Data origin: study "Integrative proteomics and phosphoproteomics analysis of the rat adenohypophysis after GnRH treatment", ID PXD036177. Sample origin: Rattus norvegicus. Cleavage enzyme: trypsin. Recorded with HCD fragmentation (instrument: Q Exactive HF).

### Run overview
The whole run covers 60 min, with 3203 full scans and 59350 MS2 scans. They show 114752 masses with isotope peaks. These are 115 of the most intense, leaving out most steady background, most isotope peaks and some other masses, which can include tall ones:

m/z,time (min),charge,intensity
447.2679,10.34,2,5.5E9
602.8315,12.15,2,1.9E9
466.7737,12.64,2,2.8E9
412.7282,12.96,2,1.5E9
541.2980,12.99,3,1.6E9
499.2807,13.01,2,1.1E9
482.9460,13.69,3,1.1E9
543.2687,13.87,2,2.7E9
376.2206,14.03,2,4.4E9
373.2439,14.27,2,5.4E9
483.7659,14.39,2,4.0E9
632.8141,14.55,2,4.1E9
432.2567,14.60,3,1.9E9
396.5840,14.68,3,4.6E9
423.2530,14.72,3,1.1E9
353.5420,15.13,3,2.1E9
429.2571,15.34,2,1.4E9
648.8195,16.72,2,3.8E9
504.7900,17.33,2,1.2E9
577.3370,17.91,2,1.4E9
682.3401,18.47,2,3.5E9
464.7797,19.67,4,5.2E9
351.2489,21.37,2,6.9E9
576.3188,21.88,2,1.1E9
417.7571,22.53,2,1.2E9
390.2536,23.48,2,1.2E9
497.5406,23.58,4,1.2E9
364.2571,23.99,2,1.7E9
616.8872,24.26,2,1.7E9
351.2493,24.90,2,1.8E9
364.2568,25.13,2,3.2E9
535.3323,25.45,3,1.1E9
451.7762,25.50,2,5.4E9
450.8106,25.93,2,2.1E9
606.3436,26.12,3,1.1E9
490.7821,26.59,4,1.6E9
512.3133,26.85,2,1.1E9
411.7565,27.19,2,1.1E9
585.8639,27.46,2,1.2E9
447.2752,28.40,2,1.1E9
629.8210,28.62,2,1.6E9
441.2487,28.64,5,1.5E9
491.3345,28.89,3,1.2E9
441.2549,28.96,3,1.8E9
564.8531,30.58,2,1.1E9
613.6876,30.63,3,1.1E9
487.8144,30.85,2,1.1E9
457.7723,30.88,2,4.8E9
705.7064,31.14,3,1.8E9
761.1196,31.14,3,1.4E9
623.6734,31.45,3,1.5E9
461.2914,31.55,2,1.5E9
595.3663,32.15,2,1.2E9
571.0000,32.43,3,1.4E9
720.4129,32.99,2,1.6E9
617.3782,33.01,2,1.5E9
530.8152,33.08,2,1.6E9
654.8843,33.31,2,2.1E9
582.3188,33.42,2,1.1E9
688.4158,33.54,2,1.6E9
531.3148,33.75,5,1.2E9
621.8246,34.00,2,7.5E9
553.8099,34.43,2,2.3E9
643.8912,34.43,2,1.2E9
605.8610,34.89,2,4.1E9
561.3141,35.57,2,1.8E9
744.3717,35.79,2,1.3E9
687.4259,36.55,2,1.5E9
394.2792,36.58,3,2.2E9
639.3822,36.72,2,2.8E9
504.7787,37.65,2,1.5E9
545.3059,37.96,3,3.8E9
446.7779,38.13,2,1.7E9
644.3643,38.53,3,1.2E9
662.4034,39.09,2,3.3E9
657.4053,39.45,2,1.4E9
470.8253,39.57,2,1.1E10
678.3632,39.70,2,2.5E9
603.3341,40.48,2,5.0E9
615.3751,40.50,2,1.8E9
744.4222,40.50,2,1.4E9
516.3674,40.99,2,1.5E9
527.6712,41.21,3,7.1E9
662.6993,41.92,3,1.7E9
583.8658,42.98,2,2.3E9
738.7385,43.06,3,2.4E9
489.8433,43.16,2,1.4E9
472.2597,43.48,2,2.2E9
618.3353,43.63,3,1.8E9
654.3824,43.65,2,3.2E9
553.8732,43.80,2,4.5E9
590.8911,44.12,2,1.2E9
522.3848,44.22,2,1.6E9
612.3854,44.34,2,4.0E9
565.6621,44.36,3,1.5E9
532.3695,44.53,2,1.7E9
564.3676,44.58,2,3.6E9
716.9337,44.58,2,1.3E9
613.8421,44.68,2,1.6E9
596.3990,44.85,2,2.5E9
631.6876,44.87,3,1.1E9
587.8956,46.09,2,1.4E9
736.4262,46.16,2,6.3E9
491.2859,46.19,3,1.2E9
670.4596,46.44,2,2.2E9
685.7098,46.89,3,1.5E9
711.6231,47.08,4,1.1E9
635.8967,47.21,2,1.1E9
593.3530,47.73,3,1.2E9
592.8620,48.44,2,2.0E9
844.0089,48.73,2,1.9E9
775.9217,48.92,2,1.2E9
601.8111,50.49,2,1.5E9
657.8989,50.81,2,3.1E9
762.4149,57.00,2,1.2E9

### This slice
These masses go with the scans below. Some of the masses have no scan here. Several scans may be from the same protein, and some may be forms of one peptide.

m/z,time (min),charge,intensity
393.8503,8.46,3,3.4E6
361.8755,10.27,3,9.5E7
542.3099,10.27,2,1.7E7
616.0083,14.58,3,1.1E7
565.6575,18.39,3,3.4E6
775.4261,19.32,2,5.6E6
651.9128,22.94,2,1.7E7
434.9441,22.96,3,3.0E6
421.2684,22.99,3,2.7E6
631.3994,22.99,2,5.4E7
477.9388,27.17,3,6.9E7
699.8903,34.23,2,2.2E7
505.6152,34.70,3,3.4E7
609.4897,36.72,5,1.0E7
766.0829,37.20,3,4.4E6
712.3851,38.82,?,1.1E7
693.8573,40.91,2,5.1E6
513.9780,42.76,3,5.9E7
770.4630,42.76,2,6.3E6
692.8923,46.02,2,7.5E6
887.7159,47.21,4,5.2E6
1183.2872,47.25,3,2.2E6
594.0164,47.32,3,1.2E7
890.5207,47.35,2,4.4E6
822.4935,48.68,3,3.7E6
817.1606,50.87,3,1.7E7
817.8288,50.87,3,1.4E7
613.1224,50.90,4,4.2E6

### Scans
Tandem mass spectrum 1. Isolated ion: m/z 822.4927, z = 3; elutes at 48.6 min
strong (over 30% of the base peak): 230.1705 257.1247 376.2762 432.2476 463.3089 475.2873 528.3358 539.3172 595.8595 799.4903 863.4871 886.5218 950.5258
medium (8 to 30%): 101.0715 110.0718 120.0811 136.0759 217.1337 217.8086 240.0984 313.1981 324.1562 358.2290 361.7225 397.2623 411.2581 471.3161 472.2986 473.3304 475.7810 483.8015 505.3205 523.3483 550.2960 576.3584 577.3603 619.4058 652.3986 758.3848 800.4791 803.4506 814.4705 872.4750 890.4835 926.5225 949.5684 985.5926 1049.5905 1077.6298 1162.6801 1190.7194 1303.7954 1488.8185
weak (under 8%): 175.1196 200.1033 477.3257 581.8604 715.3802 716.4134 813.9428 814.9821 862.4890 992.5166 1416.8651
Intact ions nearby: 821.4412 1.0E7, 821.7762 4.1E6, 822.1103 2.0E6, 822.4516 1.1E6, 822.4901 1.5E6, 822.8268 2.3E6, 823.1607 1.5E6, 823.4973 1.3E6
Peak identities: {"y1": 376.2762, "y2": 463.3089, "y4": 619.4058, "y6": 863.4871, "y6++": 432.2476, "y7": 950.5258, "y8": 1049.5905, "y9": 1162.6801, "b1": 358.2290, "b2": 471.3161, "b3": 528.3358, "b7": 949.5684, "b8": 1077.6298, "b9": 1190.7194, "b10": 1303.7954, "y6-CH4SO": 799.4903, "y7-CH4SO": 886.5218, "y8-CH4SO": 985.5926, "y13-NH3++": 814.4705, "internal PPVQQ": 550.2960, "immonium Q": 101.0715, "tag ion": 230.1705}
Leading candidate: [TMT6plex]-QLGPPVQQIILVSPM[Oxidation]GVSK[TMT6plex] (confidence 99%)
Source protein: General vesicular transport factor p115 (Uso1, P41542)

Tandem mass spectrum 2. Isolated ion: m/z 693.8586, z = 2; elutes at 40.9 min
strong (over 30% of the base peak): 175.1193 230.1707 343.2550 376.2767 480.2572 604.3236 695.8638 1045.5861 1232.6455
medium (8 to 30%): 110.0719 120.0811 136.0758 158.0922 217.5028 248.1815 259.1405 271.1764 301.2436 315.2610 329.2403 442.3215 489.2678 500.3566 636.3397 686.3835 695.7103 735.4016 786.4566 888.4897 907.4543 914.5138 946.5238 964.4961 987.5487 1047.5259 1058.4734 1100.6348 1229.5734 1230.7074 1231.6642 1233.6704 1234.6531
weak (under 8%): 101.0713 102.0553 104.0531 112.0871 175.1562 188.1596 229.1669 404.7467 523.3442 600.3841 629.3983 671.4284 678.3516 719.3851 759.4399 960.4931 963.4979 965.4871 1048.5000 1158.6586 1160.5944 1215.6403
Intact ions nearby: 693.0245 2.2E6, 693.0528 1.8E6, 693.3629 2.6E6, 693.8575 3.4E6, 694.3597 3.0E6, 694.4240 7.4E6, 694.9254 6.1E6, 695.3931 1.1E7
Peak identities: {"y1": 175.1193, "y4": 480.2572, "y9": 1058.4734, "b1": 329.2403, "b2": 489.2678, "b3": 636.3397, "b4": 735.4016, "b6": 907.4543, "y1-NH3": 158.0922, "y2-NH3": 259.1405, "a1": 301.2436, "immonium R-NH3": 112.0871, "immonium F": 120.0811, "tag ion": 230.1707}
Leading candidate: [TMT6plex]-VC[Carbamidomethyl]FVGDGFTR (confidence 99%)
Source protein: Ribosome biogenesis protein NSA2 homolog (Nsa2, Q9QYU7)
Probable co-eluting peptide: [TMT6plex]-IVTSEEVIIR, charge 2, m/z 694.42; its peaks: b2 442.3215, y4 500.3566, y5 629.3983, b6 888.4897, y8 946.5238, y9 1045.5861, b8 1100.6348

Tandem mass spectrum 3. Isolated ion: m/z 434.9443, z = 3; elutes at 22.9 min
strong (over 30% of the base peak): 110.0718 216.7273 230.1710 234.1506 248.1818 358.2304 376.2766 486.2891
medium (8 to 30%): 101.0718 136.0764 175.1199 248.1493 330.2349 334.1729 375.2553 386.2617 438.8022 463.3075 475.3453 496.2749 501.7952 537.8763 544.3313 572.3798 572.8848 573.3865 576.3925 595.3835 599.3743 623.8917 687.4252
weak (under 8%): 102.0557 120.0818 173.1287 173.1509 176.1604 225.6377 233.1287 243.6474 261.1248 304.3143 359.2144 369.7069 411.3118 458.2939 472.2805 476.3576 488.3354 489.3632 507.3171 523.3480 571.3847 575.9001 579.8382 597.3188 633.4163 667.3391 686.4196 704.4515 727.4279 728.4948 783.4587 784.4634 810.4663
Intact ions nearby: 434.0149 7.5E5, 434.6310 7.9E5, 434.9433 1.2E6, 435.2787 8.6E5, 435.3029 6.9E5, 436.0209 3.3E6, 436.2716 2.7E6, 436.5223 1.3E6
Peak identities: {"y1": 376.2766, "y2": 475.3453, "y3": 576.3925, "y4": 704.4515, "b1": 358.2304, "b2": 486.2891, "b3": 599.3743, "b4": 727.4279, "y4-NH3": 687.4252, "b5-H2O": 810.4663, "a1": 330.2349, "a2": 458.2939, "immonium Q": 101.0718, "tag ion": 230.1710}
Leading candidate: [TMT6plex]-QQLQTVK[TMT6plex] (confidence 99%)
Source protein: Calcium-dependent secretion activator 1 (Cadps, Q62717)

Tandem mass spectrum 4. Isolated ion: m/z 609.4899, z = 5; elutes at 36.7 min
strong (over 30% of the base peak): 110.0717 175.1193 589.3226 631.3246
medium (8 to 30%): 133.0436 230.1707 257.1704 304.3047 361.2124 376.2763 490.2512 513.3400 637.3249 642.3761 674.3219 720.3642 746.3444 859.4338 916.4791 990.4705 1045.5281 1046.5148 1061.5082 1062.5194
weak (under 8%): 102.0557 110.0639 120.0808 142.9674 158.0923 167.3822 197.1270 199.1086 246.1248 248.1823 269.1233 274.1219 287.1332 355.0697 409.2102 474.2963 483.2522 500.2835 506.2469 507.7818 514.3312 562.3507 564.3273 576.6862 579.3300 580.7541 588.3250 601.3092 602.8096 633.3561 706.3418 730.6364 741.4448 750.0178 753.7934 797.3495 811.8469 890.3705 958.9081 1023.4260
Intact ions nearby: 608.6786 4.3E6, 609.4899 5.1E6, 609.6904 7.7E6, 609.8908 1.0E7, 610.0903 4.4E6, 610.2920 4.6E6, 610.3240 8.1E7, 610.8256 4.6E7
Peak identities: {"y1": 376.2763, "y2": 513.3400, "y2++": 257.1704, "y3": 642.3761, "y4": 741.4448, "y6++": 507.7818, "y7++": 564.3273, "y14+++": 674.3219, "b2": 490.2512, "b3": 637.3249, "b4": 797.3495, "b7++": 580.7541, "b10++": 753.7934, "b12++": 890.3705, "b13++": 958.9081, "b15+++": 730.6364, "immonium E": 102.0557, "immonium H": 110.0717, "immonium F": 120.0808, "immonium C(cam)": 133.0436, "tag ion": 230.1707}
Leading candidate: [TMT6plex]-EMFC[Carbamidomethyl]PEHGEC[Carbamidomethyl]IC[Carbamidomethyl]HIC[Carbamidomethyl]LVEHK[TMT6plex] (confidence 99%)
Source protein: E3 ubiquitin/ISG15 ligase TRIM25 (Trim25, Q6P7B3)

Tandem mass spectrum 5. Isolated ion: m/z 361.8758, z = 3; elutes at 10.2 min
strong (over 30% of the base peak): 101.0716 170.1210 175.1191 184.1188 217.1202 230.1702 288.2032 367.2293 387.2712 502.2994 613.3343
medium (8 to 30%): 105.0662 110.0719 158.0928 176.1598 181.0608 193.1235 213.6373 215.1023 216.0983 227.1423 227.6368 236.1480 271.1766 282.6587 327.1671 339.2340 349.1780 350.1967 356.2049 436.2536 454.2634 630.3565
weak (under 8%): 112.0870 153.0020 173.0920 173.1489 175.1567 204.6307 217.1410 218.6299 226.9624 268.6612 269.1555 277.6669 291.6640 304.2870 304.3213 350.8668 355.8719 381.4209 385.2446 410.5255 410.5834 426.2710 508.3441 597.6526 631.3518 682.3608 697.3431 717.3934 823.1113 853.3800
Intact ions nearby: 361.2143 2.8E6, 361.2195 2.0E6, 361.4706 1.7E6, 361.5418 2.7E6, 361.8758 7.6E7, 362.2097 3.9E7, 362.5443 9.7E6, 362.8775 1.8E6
Peak identities: {"y1": 175.1191, "y2": 288.2032, "y3": 387.2712, "y4": 502.2994, "y5": 630.3565, "y6": 717.3934, "b1": 367.2293, "b1++": 184.1188, "b2": 454.2634, "b2++": 227.6368, "b3++": 291.6640, "b4": 697.3431, "b4++": 349.1780, "y1-NH3": 158.0928, "y2-NH3": 271.1766, "y5-NH3": 613.3343, "y6-H2O++": 350.1967, "b2-H2O": 436.2536, "b2-H2O++": 218.6299, "b3-H2O++": 282.6587, "a1": 339.2340, "a2": 426.2710, "prec-H2O+++": 355.8719, "internal DV": 215.1023, "internal SQ": 216.0983, "immonium Q": 101.0716, "immonium H": 110.0719, "immonium R-NH3": 112.0870, "tag ion": 230.1702}
Leading candidate: [TMT6plex]-HSQDVLR (confidence 99%)
Source protein: Calcium-dependent secretion activator 1 (Cadps, Q62717)

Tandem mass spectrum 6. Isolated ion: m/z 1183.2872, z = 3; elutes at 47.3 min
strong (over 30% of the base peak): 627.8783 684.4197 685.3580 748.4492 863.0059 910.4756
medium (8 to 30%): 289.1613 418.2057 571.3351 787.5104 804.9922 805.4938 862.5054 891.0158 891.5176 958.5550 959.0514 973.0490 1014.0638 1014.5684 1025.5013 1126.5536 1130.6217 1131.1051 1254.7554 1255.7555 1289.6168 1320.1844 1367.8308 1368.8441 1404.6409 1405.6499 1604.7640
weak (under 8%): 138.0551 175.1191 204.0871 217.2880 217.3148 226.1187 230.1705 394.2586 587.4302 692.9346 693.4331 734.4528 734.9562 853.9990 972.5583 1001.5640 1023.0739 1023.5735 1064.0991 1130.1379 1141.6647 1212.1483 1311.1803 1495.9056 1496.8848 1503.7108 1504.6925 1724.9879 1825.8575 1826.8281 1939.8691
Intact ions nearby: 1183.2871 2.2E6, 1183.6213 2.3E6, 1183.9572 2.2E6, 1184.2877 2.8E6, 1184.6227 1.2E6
Peak identities: {"y1": 175.1191, "y3": 289.1613, "y4": 418.2057, "y7": 685.3580, "y9": 910.4756, "y10": 1025.5013, "y11": 1126.5536, "y12": 1289.6168, "y13": 1404.6409, "y14": 1503.7108, "y15": 1604.7640, "y18": 1939.8691, "b1": 587.4302, "b3": 787.5104, "b3++": 394.2586, "b6": 1141.6647, "b6++": 571.3351, "b7": 1254.7554, "b7++": 627.8783, "b8": 1367.8308, "b8++": 684.4197, "b9": 1495.9056, "b9++": 748.4492, "b10++": 804.9922, "b11++": 862.5054, "b12++": 891.0158, "b14++": 1023.0739, "b11-NH3++": 853.9990, "b14-H2O++": 1014.0638, "b14-NH3++": 1014.5684, "b15-NH3++": 1064.0991, "b19-NH3++": 1311.1803, "internal PQ": 226.1187, "tag ion": 230.1705, "b10++ 13C": 805.4938, "b11++ 13C": 863.0059, "b12++ 13C": 891.5176, "b14++ 13C": 1023.5735, "b7 13C": 1255.7555, "b8 13C": 1368.8441, "y13 13C": 1405.6499}
Leading candidate: [TMT6plex]-K[TMT6plex]AEPQELLQLDGYTVDYTDPQPGLEGGR (confidence 99%)
Source protein: Calcium-dependent secretion activator 1 (Cadps, Q62717)

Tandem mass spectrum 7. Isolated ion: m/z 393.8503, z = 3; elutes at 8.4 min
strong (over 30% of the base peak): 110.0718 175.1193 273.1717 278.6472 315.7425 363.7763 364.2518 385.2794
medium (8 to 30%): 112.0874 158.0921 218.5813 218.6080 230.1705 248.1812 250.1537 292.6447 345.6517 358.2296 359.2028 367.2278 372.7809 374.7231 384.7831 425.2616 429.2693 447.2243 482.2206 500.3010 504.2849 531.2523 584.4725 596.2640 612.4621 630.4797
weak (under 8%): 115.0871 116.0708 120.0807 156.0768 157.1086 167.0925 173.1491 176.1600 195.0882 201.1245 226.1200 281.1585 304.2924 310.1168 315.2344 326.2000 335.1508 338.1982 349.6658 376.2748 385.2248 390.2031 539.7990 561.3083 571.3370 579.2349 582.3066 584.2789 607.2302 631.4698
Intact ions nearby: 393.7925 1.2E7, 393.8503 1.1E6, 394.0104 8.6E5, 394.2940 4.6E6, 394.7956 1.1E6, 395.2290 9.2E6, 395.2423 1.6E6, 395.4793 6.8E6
Peak identities: {"y1": 175.1193, "y2": 335.1508, "y3": 482.2206, "y4": 596.2640, "b1": 390.2031, "b2": 447.2243, "b3": 584.2789, "b3++": 292.6447, "b4++": 349.6658, "y1-H2O": 157.1086, "y1-NH3": 158.0921, "y4-NH3": 579.2349, "immonium H": 110.0718, "immonium R-NH3": 112.0874, "immonium F": 120.0807, "tag ion": 230.1705}
Leading candidate: [TMT6plex]-C[Carbamidomethyl]GHNFC[Carbamidomethyl]R (confidence 99%)
Source protein: E3 ubiquitin/ISG15 ligase TRIM25 (Trim25, Q6P7B3) (or a close relative)

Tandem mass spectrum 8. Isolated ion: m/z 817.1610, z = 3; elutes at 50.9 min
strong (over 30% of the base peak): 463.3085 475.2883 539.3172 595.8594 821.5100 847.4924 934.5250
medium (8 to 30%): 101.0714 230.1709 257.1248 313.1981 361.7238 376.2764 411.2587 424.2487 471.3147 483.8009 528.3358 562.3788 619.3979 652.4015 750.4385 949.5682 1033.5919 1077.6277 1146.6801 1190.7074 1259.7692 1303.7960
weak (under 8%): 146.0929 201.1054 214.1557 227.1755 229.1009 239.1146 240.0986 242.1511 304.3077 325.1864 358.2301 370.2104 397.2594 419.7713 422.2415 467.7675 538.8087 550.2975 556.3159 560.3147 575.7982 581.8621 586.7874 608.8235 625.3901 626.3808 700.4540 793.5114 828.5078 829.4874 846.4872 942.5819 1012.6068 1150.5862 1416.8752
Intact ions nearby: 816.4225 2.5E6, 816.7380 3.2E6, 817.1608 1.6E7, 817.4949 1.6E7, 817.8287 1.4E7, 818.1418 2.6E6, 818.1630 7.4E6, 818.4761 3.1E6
Relative to scan 1, this peptide measures about 16.00 Da lighter. Recurring here: that scan's b3, b7, b8, b9, b10, y1, y2 and y4. Shifted by that mass, divided by the ion's charge: scan 1's y6 to 847.4924, y6++ to 424.2487, y7 to 934.5250, y8 to 1033.5919, y9 to 1146.6801.
Peak identities: {"y1": 376.2764, "y2": 463.3085, "y3": 562.3788, "y4": 619.3979, "y5": 750.4385, "y6": 847.4924, "y6++": 424.2487, "y7": 934.5250, "y7++": 467.7675, "y8": 1033.5919, "y9": 1146.6801, "y10": 1259.7692, "b1": 358.2301, "b2": 471.3147, "b3": 528.3358, "b4": 625.3901, "b6": 821.5100, "b7": 949.5682, "b8": 1077.6277, "b9": 1190.7074, "b10": 1303.7960, "b11": 1416.8752, "y6-H2O": 829.4874, "a6": 793.5114, "internal PM-CO": 201.1054, "internal QI-CO": 214.1557, "internal II": 227.1755, "internal PM": 229.1009, "internal QI": 242.1511, "internal QQ": 257.1248, "internal PVQ": 325.1864, "internal QQI": 370.2104, "internal PPVQ": 422.2415, "internal PPVQQ": 550.2975, "immonium Q": 101.0714, "tag ion": 230.1709}
Leading candidate: [TMT6plex]-QLGPPVQQIILVSPMGVSK[TMT6plex] (confidence 99%)
Source protein: General vesicular transport factor p115 (Uso1, P41542)

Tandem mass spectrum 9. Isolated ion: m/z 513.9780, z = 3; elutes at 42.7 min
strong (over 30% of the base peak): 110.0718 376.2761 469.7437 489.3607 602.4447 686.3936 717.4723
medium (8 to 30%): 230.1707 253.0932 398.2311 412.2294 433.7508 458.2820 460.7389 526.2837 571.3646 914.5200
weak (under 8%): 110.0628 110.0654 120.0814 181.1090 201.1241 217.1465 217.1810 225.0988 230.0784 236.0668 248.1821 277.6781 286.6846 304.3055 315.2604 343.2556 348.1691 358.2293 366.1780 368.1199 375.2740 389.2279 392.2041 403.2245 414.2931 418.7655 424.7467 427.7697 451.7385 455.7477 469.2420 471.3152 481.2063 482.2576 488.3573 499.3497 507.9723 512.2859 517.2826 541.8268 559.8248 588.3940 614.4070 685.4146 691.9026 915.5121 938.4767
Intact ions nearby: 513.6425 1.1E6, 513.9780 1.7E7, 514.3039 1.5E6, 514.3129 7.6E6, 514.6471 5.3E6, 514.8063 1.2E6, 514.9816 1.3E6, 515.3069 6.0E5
Peak identities: {"y1": 376.2761, "y2": 489.3607, "y3": 602.4447, "y4": 717.4723, "y5++": 427.7697, "y7++": 541.8268, "b1": 343.2556, "b2": 458.2820, "b3": 571.3646, "b4": 686.3936, "b5++": 412.2294, "b6": 938.4767, "b6++": 469.7437, "b7++": 526.2837, "y5-H2O++": 418.7655, "b5-H2O++": 403.2245, "b6-H2O++": 460.7389, "b7-H2O++": 517.2826, "a1": 315.2604, "prec-H2O+++": 507.9723, "internal DH-CO": 225.0988, "internal DH": 253.0932, "internal LDH": 366.1780, "internal DHD": 368.1199, "internal DLDH": 481.2063, "immonium H": 110.0718, "tag ion": 230.1707}
Leading candidate: [TMT6plex]-IDLDHDLIK[TMT6plex] (confidence 99%)
Source protein: E3 ubiquitin/ISG15 ligase TRIM25 (Trim25, Q6P7B3)

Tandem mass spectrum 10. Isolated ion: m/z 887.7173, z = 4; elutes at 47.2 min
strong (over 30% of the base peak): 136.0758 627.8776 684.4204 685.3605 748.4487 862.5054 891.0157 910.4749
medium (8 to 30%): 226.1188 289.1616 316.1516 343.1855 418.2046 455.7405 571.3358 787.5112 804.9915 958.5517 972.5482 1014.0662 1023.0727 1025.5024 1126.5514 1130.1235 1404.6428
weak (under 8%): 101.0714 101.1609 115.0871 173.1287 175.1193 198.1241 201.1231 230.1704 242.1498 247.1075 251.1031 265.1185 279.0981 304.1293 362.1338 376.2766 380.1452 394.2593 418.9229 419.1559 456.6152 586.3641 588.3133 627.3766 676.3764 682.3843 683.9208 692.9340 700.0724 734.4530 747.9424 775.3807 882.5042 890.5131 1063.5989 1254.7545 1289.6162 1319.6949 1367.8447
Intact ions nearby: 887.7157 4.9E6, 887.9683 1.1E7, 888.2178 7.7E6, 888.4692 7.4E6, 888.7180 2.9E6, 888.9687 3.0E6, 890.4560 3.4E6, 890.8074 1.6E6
Same neutral mass as scan 6, in a different charge state and at about the same time. Shared peaks include that scan's y3, y4, y7, y9, y10, y11, y12 and y13.
Peak identities: {"y1": 175.1193, "y3": 289.1616, "y4": 418.2046, "y6": 588.3133, "y7": 685.3605, "y7++": 343.1855, "y9": 910.4749, "y9++": 455.7405, "y10": 1025.5024, "y11": 1126.5514, "y12": 1289.6162, "y13": 1404.6428, "b3": 787.5112, "b3++": 394.2593, "b6++": 571.3358, "b7": 1254.7545, "b7++": 627.8776, "b8": 1367.8447, "b8++": 684.4204, "b9++": 748.4487, "b10++": 804.9915, "b11++": 862.5054, "b12++": 891.0157, "b13++": 972.5482, "b14++": 1023.0727, "b16++": 1130.1235, "b19++": 1319.6949, "b12-NH3++": 882.5042, "b14-H2O++": 1014.0662, "b15-H2O++": 1063.5989, "internal TV-CO": 173.1287, "internal PQ-CO": 198.1241, "internal TV": 201.1231, "internal PQ": 226.1188, "internal LQ": 242.1498, "internal YT-H2O": 247.1075, "internal DY-CO": 251.1031, "internal YT": 265.1185, "internal DY": 279.0981, "internal TVD": 316.1516, "internal DYT-H2O": 362.1338, "internal DYT": 380.1452, "immonium Q": 101.0714, "immonium Y": 136.0758, "tag ion": 230.1704}
Leading candidate: [TMT6plex]-K[TMT6plex]AEPQELLQLDGYTVDYTDPQPGLEGGR (confidence 99%)
Source protein: Calcium-dependent secretion activator 1 (Cadps, Q62717)

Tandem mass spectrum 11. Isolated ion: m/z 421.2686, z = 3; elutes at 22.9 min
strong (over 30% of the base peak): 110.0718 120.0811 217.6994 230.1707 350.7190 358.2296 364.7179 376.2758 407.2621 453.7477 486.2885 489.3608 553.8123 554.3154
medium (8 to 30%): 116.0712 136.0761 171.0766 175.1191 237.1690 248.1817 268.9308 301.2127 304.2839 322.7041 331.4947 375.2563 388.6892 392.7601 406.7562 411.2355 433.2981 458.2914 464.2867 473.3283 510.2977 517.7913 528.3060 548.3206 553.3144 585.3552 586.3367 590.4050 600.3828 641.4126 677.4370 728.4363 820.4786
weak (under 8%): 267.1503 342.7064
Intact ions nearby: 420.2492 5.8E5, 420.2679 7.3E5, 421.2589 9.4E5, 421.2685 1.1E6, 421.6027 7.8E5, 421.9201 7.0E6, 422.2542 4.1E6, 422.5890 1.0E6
Peak identities: {"y1": 376.2758, "y2": 489.3608, "y3": 590.4050, "y4": 677.4370, "b1": 358.2296, "b2": 486.2885, "b3": 585.3552, "a2": 458.2914, "tag ion": 230.1707}
Leading candidate: [TMT6plex]-QQVSTLK[TMT6plex] (confidence 99%)
Source protein: General vesicular transport factor p115 (Uso1, P41542)

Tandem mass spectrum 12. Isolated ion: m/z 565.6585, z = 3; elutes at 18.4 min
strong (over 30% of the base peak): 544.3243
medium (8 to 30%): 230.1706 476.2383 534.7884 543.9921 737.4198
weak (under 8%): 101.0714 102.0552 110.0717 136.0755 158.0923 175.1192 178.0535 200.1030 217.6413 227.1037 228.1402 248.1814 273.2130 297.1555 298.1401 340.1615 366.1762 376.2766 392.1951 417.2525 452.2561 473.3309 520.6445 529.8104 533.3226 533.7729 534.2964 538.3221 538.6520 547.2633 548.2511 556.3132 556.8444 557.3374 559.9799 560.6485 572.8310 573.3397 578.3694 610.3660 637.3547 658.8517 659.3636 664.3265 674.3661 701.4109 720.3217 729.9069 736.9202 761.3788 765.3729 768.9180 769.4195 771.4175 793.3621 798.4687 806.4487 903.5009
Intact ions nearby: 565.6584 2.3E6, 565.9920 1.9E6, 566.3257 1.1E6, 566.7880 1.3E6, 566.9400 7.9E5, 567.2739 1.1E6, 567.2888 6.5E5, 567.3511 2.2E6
Peak identities: {"y1": 376.2766, "y3": 637.3547, "y6++": 610.3660, "b2": 476.2383, "b3++": 417.2525, "b5++": 529.8104, "y4-CH4SO": 701.4109, "y5-CH4SO": 798.4687, "y6-CH4SO++": 578.3694, "y7-NH3++": 659.3636, "prec-CH4SO+++": 544.3243, "prec-NH3+++": 559.9799, "immonium Q": 101.0714, "tag ion": 230.1706}
Leading candidate: [TMT6plex]-MDK[TMT6plex]PQNM[Oxidation]K[TMT6plex] (confidence 90%)
Source protein: Calcium-dependent secretion activator 1 (Cadps, Q62717)

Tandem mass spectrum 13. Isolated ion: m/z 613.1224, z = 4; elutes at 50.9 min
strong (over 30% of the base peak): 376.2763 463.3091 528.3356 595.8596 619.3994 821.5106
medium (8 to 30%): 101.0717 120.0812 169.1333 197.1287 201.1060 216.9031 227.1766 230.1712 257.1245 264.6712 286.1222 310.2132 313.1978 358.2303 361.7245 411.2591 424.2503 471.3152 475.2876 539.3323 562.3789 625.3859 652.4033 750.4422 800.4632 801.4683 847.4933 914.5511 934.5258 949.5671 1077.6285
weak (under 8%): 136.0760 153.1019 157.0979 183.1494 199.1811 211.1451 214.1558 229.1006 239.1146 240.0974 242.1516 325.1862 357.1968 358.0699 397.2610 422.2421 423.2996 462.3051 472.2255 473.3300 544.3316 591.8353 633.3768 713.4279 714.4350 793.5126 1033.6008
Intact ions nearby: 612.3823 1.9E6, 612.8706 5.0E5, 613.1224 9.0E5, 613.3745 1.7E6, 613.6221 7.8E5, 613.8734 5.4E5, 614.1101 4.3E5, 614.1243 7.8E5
The same neutral mass as scan 8, at another charge and at about the same time. Shared peaks include scan 8's y2, y3, y4, y5, y6, y6++, y7 and y8.
Peak identities: {"y1": 376.2763, "y2": 463.3091, "y3": 562.3789, "y4": 619.3994, "y5": 750.4422, "y6": 847.4933, "y6++": 424.2503, "y7": 934.5258, "y8": 1033.6008, "b1": 358.2303, "b2": 471.3152, "b3": 528.3356, "b4": 625.3859, "b6": 821.5106, "b7": 949.5671, "b8": 1077.6285, "a6": 793.5126, "internal GV": 157.0979, "internal PV-CO": 169.1333, "internal PV": 197.1287, "internal II-CO": 199.1811, "internal PM-CO": 201.1060, "internal QI-CO": 214.1558, "internal II": 227.1766, "internal PM": 229.1006, "internal QI": 242.1516, "internal QQ": 257.1245, "internal PMG": 286.1222, "internal PVQ": 325.1862, "internal PPVQ": 422.2421, "internal PMGVS": 472.2255, "immonium Q": 101.0717, "tag ion": 230.1712}
Leading candidate: [TMT6plex]-QLGPPVQQIILVSPMGVSK[TMT6plex] (confidence 99%)
Source protein: General vesicular transport factor p115 (Uso1, P41542)

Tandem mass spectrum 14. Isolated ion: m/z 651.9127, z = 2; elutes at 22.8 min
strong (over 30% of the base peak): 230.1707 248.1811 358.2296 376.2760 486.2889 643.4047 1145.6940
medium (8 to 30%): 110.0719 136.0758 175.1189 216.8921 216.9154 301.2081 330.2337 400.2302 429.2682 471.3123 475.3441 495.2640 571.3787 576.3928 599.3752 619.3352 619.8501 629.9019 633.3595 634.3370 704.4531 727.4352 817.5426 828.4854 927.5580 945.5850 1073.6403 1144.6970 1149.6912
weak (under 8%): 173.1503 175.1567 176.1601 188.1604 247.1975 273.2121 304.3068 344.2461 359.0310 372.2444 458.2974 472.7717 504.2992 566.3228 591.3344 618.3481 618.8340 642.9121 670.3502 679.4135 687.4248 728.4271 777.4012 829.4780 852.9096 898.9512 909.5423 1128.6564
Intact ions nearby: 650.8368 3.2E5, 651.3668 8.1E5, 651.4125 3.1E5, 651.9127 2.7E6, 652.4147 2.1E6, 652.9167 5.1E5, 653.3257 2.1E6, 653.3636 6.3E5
The same neutral mass as scan 3, in a different charge state and at about the same time. Shared peaks include scan 3's b1, b2, b3, b4, y1, y2, y3 and y4.
Peak identities: {"y1": 376.2760, "y2": 475.3441, "y3": 576.3928, "y4": 704.4531, "y5": 817.5426, "y6": 945.5850, "b1": 358.2296, "b2": 486.2889, "b3": 599.3752, "b4": 727.4352, "b5": 828.4854, "b6": 927.5580, "y4-NH3": 687.4248, "b6-H2O": 909.5423, "a1": 330.2337, "a2": 458.2974, "a3": 571.3787, "prec-H2O++": 642.9121, "prec-NH3++": 643.4047, "tag ion": 230.1707}
Leading candidate: [TMT6plex]-QQLQTVK[TMT6plex] (confidence 99%)
Source protein: Calcium-dependent secretion activator 1 (Cadps, Q62717)

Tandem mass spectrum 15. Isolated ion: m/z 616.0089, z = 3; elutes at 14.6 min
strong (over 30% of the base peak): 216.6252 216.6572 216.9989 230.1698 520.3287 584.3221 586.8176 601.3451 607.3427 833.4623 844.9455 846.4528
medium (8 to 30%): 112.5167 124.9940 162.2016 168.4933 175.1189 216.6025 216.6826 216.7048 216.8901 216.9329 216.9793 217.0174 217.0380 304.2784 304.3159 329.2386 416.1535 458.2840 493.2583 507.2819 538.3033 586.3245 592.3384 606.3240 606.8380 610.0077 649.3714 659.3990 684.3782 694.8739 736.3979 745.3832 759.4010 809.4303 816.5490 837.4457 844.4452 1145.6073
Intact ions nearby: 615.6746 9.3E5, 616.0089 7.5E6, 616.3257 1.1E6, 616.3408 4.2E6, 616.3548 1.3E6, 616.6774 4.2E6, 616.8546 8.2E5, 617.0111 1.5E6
Peak identities: {"y3": 520.3287, "y4": 649.3714, "y5": 736.3979, "y6": 833.4623, "y9": 1145.6073, "y11++": 694.8739, "y12++": 759.4010, "b1": 329.2386, "b2": 458.2840, "b7++": 507.2819, "b4-NH3": 684.3782, "prec-H2O+++": 610.0077, "tag ion": 230.1698}
Leading candidate: [TMT6plex]-VESRPTNPSEGSK[TMT6plex] (confidence 99%)
Source protein: Trafficking protein particle complex subunit 9 (Trappc9, E9PU02)

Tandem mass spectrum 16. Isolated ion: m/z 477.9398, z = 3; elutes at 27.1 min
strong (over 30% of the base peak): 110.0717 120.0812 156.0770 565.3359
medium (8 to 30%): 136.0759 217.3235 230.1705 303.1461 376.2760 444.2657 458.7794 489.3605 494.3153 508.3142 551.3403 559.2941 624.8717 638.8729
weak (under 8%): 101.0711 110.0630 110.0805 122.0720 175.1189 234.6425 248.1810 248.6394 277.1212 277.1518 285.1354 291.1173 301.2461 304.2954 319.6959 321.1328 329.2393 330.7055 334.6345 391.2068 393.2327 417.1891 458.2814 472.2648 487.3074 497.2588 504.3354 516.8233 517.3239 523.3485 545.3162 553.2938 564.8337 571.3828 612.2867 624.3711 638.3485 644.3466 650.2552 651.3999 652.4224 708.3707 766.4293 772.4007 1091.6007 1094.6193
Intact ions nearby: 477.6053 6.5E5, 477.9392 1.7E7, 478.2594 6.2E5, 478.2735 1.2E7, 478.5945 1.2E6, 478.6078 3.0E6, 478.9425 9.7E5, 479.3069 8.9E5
Peak identities: {"y1": 376.2760, "y2": 504.3354, "y3": 651.3999, "y4": 766.4293, "b2++": 248.6394, "b3": 553.2938, "b3++": 277.1518, "b5++": 391.2068, "y2-NH3": 487.3074, "prec-NH3+++": 472.2648, "immonium Q": 101.0711, "immonium H": 110.0717, "immonium F": 120.0812, "tag ion": 230.1705}
Leading candidate: [TMT6plex]-EHGLDFQK[TMT6plex] (confidence 99%)
Source protein: Phosphomevalonate kinase (Pmvk, F7FJH6)

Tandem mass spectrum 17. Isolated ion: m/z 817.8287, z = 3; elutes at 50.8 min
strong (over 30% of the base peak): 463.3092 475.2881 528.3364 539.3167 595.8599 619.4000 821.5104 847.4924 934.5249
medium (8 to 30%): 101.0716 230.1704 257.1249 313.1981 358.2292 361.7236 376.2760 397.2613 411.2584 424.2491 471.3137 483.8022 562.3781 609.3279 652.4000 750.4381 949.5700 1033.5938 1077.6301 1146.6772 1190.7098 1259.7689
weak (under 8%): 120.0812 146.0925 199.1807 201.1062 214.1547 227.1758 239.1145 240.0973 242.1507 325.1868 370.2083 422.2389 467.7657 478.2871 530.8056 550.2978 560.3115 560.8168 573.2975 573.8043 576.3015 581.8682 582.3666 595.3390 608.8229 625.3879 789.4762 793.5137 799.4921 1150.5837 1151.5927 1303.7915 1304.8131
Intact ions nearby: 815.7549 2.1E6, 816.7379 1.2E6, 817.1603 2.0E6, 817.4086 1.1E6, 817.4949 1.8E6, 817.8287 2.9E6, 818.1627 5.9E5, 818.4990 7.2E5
Peak identities: {"y1": 376.2760, "y2": 463.3092, "y3": 562.3781, "y4": 619.4000, "y5": 750.4381, "y6": 847.4924, "y6++": 424.2491, "y7": 934.5249, "y7++": 467.7657, "y8": 1033.5938, "y9": 1146.6772, "y10": 1259.7689, "b1": 358.2292, "b2": 471.3137, "b3": 528.3364, "b4": 625.3879, "b6": 821.5104, "b7": 949.5700, "b8": 1077.6301, "b9": 1190.7098, "b10": 1303.7915, "a6": 793.5137, "internal II-CO": 199.1807, "internal QI-CO": 214.1547, "internal II": 227.1758, "internal QI": 242.1507, "internal QQ": 257.1249, "internal PVQ": 325.1868, "internal QQI": 370.2083, "internal PPVQ": 422.2389, "internal PPVQQ": 550.2978, "immonium Q": 101.0716, "tag ion": 230.1704}
Leading candidate: [TMT6plex]-QLGPPVQQIILVSPMGVSK[TMT6plex] with an M+2 precursor (confidence 99%)
Source protein: General vesicular transport factor p115 (Uso1, P41542)

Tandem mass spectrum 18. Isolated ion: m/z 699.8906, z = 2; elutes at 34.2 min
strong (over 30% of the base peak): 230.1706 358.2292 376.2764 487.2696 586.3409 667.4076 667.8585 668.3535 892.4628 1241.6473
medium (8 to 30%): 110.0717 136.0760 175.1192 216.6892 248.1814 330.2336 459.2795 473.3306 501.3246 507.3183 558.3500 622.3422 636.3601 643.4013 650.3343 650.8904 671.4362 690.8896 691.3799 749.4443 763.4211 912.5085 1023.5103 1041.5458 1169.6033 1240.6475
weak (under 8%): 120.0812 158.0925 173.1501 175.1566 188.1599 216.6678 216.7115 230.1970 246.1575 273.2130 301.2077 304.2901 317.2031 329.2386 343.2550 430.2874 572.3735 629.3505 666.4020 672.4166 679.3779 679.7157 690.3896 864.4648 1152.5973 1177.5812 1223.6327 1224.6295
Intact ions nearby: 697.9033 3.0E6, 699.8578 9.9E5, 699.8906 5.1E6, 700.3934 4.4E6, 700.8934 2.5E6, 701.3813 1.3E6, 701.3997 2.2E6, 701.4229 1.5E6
Peak identities: {"y1": 376.2764, "y2": 507.3183, "y3": 636.3601, "y4": 749.4443, "y5": 912.5085, "y6": 1041.5458, "b1": 358.2292, "b2": 487.2696, "b3": 650.3343, "b4": 763.4211, "b5": 892.4628, "b6": 1023.5103, "a1": 330.2336, "a2": 459.2795, "a3": 622.3422, "a5": 864.4648, "prec-H2O++": 690.8896, "prec-NH3++": 691.3799, "immonium Y": 136.0760, "tag ion": 230.1706}
Leading candidate: [TMT6plex]-QEYLEMK[TMT6plex] (confidence 99%)
Source protein: E3 ubiquitin/ISG15 ligase TRIM25 (Trim25, Q6P7B3)

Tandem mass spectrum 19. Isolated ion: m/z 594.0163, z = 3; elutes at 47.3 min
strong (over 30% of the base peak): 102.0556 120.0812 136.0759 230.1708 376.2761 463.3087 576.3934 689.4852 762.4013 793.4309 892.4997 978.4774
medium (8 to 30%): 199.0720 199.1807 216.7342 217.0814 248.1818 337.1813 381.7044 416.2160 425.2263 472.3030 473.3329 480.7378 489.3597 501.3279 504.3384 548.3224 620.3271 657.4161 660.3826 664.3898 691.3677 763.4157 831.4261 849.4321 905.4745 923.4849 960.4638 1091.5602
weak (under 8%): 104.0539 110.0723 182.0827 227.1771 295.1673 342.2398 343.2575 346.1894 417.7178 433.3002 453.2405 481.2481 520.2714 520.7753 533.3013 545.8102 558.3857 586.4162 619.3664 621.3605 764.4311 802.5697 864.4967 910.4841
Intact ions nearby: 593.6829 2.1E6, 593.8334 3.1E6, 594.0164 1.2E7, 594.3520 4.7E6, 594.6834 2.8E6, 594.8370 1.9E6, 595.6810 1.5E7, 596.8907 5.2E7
Peak identities: {"y1": 376.2761, "y2": 463.3087, "y3": 576.3934, "y4": 689.4852, "y5": 802.5697, "b3": 533.3013, "b4": 620.3271, "b5": 691.3677, "b6": 762.4013, "b7": 849.4321, "b8": 978.4774, "b9": 1091.5602, "y3-H2O": 558.3857, "b7-H2O": 831.4261, "b8-H2O": 960.4638, "internal SE-H2O": 199.0720, "internal LI-CO": 199.1807, "internal SE": 217.0814, "internal LI": 227.1771, "immonium E": 102.0556, "immonium M": 104.0539, "tag ion": 230.1708}
Leading candidate: [TMT6plex]-MTASAASELILSK[TMT6plex] (confidence 99%)
Source protein: Calcium-dependent secretion activator 1 (Cadps, Q62717)
Probable co-eluting peptide: [TMT6plex]-ATVYEVIY, charge 2, m/z 593.83; its peaks: y1 182.0827, y2 295.1673, b3 501.3279, b4 664.3898, b5 793.4309, b6 892.4997

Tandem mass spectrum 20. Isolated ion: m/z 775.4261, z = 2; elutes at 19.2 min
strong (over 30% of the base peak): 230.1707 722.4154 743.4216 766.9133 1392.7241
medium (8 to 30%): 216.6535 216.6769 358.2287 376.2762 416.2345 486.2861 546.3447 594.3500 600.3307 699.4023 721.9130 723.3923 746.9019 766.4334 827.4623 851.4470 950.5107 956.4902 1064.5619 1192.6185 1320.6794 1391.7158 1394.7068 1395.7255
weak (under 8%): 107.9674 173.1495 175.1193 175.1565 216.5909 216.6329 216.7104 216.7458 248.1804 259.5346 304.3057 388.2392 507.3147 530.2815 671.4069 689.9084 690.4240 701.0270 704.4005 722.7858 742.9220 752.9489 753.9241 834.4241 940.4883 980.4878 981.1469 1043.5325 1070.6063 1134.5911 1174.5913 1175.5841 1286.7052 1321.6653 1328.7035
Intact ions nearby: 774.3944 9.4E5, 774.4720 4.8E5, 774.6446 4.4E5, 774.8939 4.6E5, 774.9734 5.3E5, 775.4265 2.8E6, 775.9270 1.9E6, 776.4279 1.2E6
Peak identities: {"y1": 376.2762, "y2": 507.3147, "y3": 594.3500, "y4": 723.3923, "y5": 851.4470, "y6": 950.5107, "y7": 1064.5619, "y8": 1192.6185, "b1": 358.2287, "b2": 486.2861, "b3": 600.3307, "b4": 699.4023, "b5": 827.4623, "b6": 956.4902, "b7": 1043.5325, "b8": 1174.5913, "y5-NH3": 834.4241, "y8-NH3": 1175.5841, "a4": 671.4069, "prec-H2O++": 766.4334, "prec-NH3++": 766.9133, "tag ion": 230.1707}
Leading candidate: [TMT6plex]-QQNVQESMK[TMT6plex] (confidence 99%)
Source protein: E3 ubiquitin/ISG15 ligase TRIM25 (Trim25, Q6P7B3)

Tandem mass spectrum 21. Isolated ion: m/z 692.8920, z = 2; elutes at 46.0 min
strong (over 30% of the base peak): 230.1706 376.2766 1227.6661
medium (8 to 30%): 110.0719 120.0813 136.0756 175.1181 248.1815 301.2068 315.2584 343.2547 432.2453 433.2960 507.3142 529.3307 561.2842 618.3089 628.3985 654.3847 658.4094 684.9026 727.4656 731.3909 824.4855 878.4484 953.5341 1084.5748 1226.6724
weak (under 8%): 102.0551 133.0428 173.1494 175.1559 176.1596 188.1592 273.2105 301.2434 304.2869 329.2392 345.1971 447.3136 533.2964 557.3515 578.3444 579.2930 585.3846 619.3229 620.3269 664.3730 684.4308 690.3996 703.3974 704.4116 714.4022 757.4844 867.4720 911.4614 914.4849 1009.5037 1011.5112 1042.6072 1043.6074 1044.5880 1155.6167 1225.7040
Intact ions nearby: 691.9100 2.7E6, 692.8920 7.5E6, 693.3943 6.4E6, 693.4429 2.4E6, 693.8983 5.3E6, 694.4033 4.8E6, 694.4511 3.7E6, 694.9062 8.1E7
Peak identities: {"y1": 376.2766, "y2": 507.3142, "y3": 654.3847, "y5": 824.4855, "y6": 953.5341, "y7": 1084.5748, "b1": 301.2068, "b2": 432.2453, "b3": 561.2842, "b4": 618.3089, "b5": 731.3909, "b6": 878.4484, "b7": 1009.5037, "a1": 273.2105, "a3": 533.2964, "a5": 703.3974, "immonium E": 102.0551, "immonium F": 120.0813, "tag ion": 230.1706}
Leading candidate: [TMT6plex]-AMEGIFMK[TMT6plex] (confidence 99%)
Source protein: Stromal cell derived factor 2 (Sdf2, D4A4H5)

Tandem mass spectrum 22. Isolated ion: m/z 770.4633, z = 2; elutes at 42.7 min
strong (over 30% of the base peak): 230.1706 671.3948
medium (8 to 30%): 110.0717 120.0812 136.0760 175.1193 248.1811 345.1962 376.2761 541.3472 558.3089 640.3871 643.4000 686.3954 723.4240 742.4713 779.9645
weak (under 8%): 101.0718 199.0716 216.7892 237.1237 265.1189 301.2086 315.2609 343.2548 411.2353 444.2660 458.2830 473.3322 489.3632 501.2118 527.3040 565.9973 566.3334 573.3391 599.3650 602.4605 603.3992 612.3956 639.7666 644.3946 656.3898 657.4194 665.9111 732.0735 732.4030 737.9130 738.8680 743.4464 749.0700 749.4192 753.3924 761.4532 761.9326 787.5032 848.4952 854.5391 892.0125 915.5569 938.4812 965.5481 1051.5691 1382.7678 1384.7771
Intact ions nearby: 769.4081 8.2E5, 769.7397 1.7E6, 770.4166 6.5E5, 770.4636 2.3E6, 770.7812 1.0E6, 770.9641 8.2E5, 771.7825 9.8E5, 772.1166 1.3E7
The same neutral mass as scan 9, at another charge and at about the same time. The peaks in common include that scan's b1, b2, b4, b6, y1 and y2.
Peak identities: {"y1": 376.2761, "y2": 489.3632, "y5": 854.5391, "b1": 343.2548, "b2": 458.2830, "b4": 686.3954, "b6": 938.4812, "b7": 1051.5691, "a1": 315.2609, "prec-H2O++": 761.4532, "immonium H": 110.0717, "tag ion": 230.1706}
Leading candidate: [TMT6plex]-IDLDHDLIK[TMT6plex] (confidence 99%)
Source protein: E3 ubiquitin/ISG15 ligase TRIM25 (Trim25, Q6P7B3)

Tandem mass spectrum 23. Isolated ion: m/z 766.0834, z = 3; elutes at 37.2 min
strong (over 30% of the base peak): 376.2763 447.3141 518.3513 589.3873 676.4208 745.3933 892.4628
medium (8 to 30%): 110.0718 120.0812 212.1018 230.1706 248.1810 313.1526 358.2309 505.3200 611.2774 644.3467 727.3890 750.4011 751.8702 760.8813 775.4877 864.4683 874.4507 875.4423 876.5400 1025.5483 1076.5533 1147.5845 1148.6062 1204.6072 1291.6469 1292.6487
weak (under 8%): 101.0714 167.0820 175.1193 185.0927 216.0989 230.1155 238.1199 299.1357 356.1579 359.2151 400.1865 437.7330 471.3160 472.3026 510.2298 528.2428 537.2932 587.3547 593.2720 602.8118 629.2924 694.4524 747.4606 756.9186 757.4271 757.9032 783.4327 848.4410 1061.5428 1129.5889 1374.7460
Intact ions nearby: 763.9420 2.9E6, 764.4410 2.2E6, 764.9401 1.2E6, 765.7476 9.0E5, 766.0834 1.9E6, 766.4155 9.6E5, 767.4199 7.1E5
Peak identities: {"y1": 376.2763, "y2": 447.3141, "y3": 518.3513, "y4": 589.3873, "y5": 676.4208, "y6": 775.4877, "y7": 876.5400, "b1": 359.2151, "b4": 644.3467, "b5": 745.3933, "b6": 892.4628, "b8": 1076.5533, "b9": 1147.5845, "b10": 1204.6072, "b11": 1291.6469, "b5-H2O": 727.3890, "b6-H2O": 874.4507, "a6": 864.4683, "internal PS-H2O": 167.0820, "internal PS": 185.0927, "internal QT-H2O": 212.1018, "internal SQ": 216.0989, "internal QT": 230.1155, "internal PSAG": 313.1526, "internal PSAGS": 400.1865, "internal PSAGSQ": 528.2428, "immonium Q": 101.0714, "immonium F": 120.0812, "tag ion": 230.1706, "b11 13C": 1292.6487}
Leading candidate: [TMT6plex]-EEGVTFPSAGSQTVSAAAK[TMT6plex] with an M+1 precursor (confidence 99%)
Source protein: Signal transducing adapter molecule 2 (Stam2, Q5XHY7)

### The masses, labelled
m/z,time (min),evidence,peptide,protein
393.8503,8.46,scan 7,[TMT6plex]-C[Carbamidomethyl]GHNFC[Carbamidomethyl]R,Trim25 (or a close relative)
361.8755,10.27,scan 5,[TMT6plex]-HSQDVLR,Cadps
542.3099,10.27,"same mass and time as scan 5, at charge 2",[TMT6plex]-HSQDVLR,Cadps
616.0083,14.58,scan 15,[TMT6plex]-VESRPTNPSEGSK[TMT6plex],Trappc9
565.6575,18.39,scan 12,[TMT6plex]-MDK[TMT6plex]PQNM[Oxidation]K[TMT6plex],Cadps
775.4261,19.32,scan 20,[TMT6plex]-QQNVQESMK[TMT6plex],Trim25
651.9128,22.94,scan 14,[TMT6plex]-QQLQTVK[TMT6plex],Cadps
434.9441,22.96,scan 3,[TMT6plex]-QQLQTVK[TMT6plex],Cadps
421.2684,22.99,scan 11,[TMT6plex]-QQVSTLK[TMT6plex],Uso1
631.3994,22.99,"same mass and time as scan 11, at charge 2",[TMT6plex]-QQVSTLK[TMT6plex],Uso1
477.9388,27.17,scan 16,[TMT6plex]-EHGLDFQK[TMT6plex],Pmvk
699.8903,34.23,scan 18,[TMT6plex]-QEYLEMK[TMT6plex],Trim25
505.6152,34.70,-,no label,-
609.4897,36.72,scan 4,[TMT6plex]-EMFC[Carbamidomethyl]PEHGEC[Carbamidomethyl]IC[Carbamidomethyl]HIC[Carbamidomethyl]LVEHK[TMT6plex],Trim25
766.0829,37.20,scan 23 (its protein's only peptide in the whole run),[TMT6plex]-EEGVTFPSAGSQTVSAAAK[TMT6plex] with an M+1 precursor,Stam2 (rests on one peptide)
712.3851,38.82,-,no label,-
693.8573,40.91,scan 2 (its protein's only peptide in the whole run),[TMT6plex]-VC[Carbamidomethyl]FVGDGFTR,Nsa2 (rests on one peptide)
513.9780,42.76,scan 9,[TMT6plex]-IDLDHDLIK[TMT6plex],Trim25
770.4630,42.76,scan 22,[TMT6plex]-IDLDHDLIK[TMT6plex],Trim25
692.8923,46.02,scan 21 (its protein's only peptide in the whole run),[TMT6plex]-AMEGIFMK[TMT6plex],Sdf2 (rests on one peptide)
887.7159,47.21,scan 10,[TMT6plex]-K[TMT6plex]AEPQELLQLDGYTVDYTDPQPGLEGGR,Cadps
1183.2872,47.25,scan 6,[TMT6plex]-K[TMT6plex]AEPQELLQLDGYTVDYTDPQPGLEGGR,Cadps
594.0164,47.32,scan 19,[TMT6plex]-MTASAASELILSK[TMT6plex],Cadps
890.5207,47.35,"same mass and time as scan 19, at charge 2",[TMT6plex]-MTASAASELILSK[TMT6plex],Cadps
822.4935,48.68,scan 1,[TMT6plex]-QLGPPVQQIILVSPM[Oxidation]GVSK[TMT6plex],Uso1
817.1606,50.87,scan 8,[TMT6plex]-QLGPPVQQIILVSPMGVSK[TMT6plex],Uso1
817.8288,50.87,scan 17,[TMT6plex]-QLGPPVQQIILVSPMGVSK[TMT6plex] with an M+2 precursor,Uso1
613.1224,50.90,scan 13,[TMT6plex]-QLGPPVQQIILVSPMGVSK[TMT6plex],Uso1

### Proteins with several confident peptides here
- Scans 1, 8, 11, 13 and 17: 2 peptides of General vesicular transport factor p115 (Uso1, P41542). These scans cover residues 152-170 and 671-677 of its 959 residues.
- Scans 3, 5, 6, 10, 12, 14 and 19: 5 peptides of Calcium-dependent secretion activator 1 (Cadps, Q62717). These scans cover residues 149-155, 256-268, 514-521, 561-588 and 1175-1181 of its 1289 residues.
- Scans 4, 7, 9, 18, 20 and 22: 5 peptides of E3 ubiquitin/ISG15 ligase TRIM25 (Trim25, Q6P7B3). These scans cover residues 28-34, 164-183, 226-234, 242-248 and 326-334 of its 643 residues. 1 of the peptides could also come from a close relative.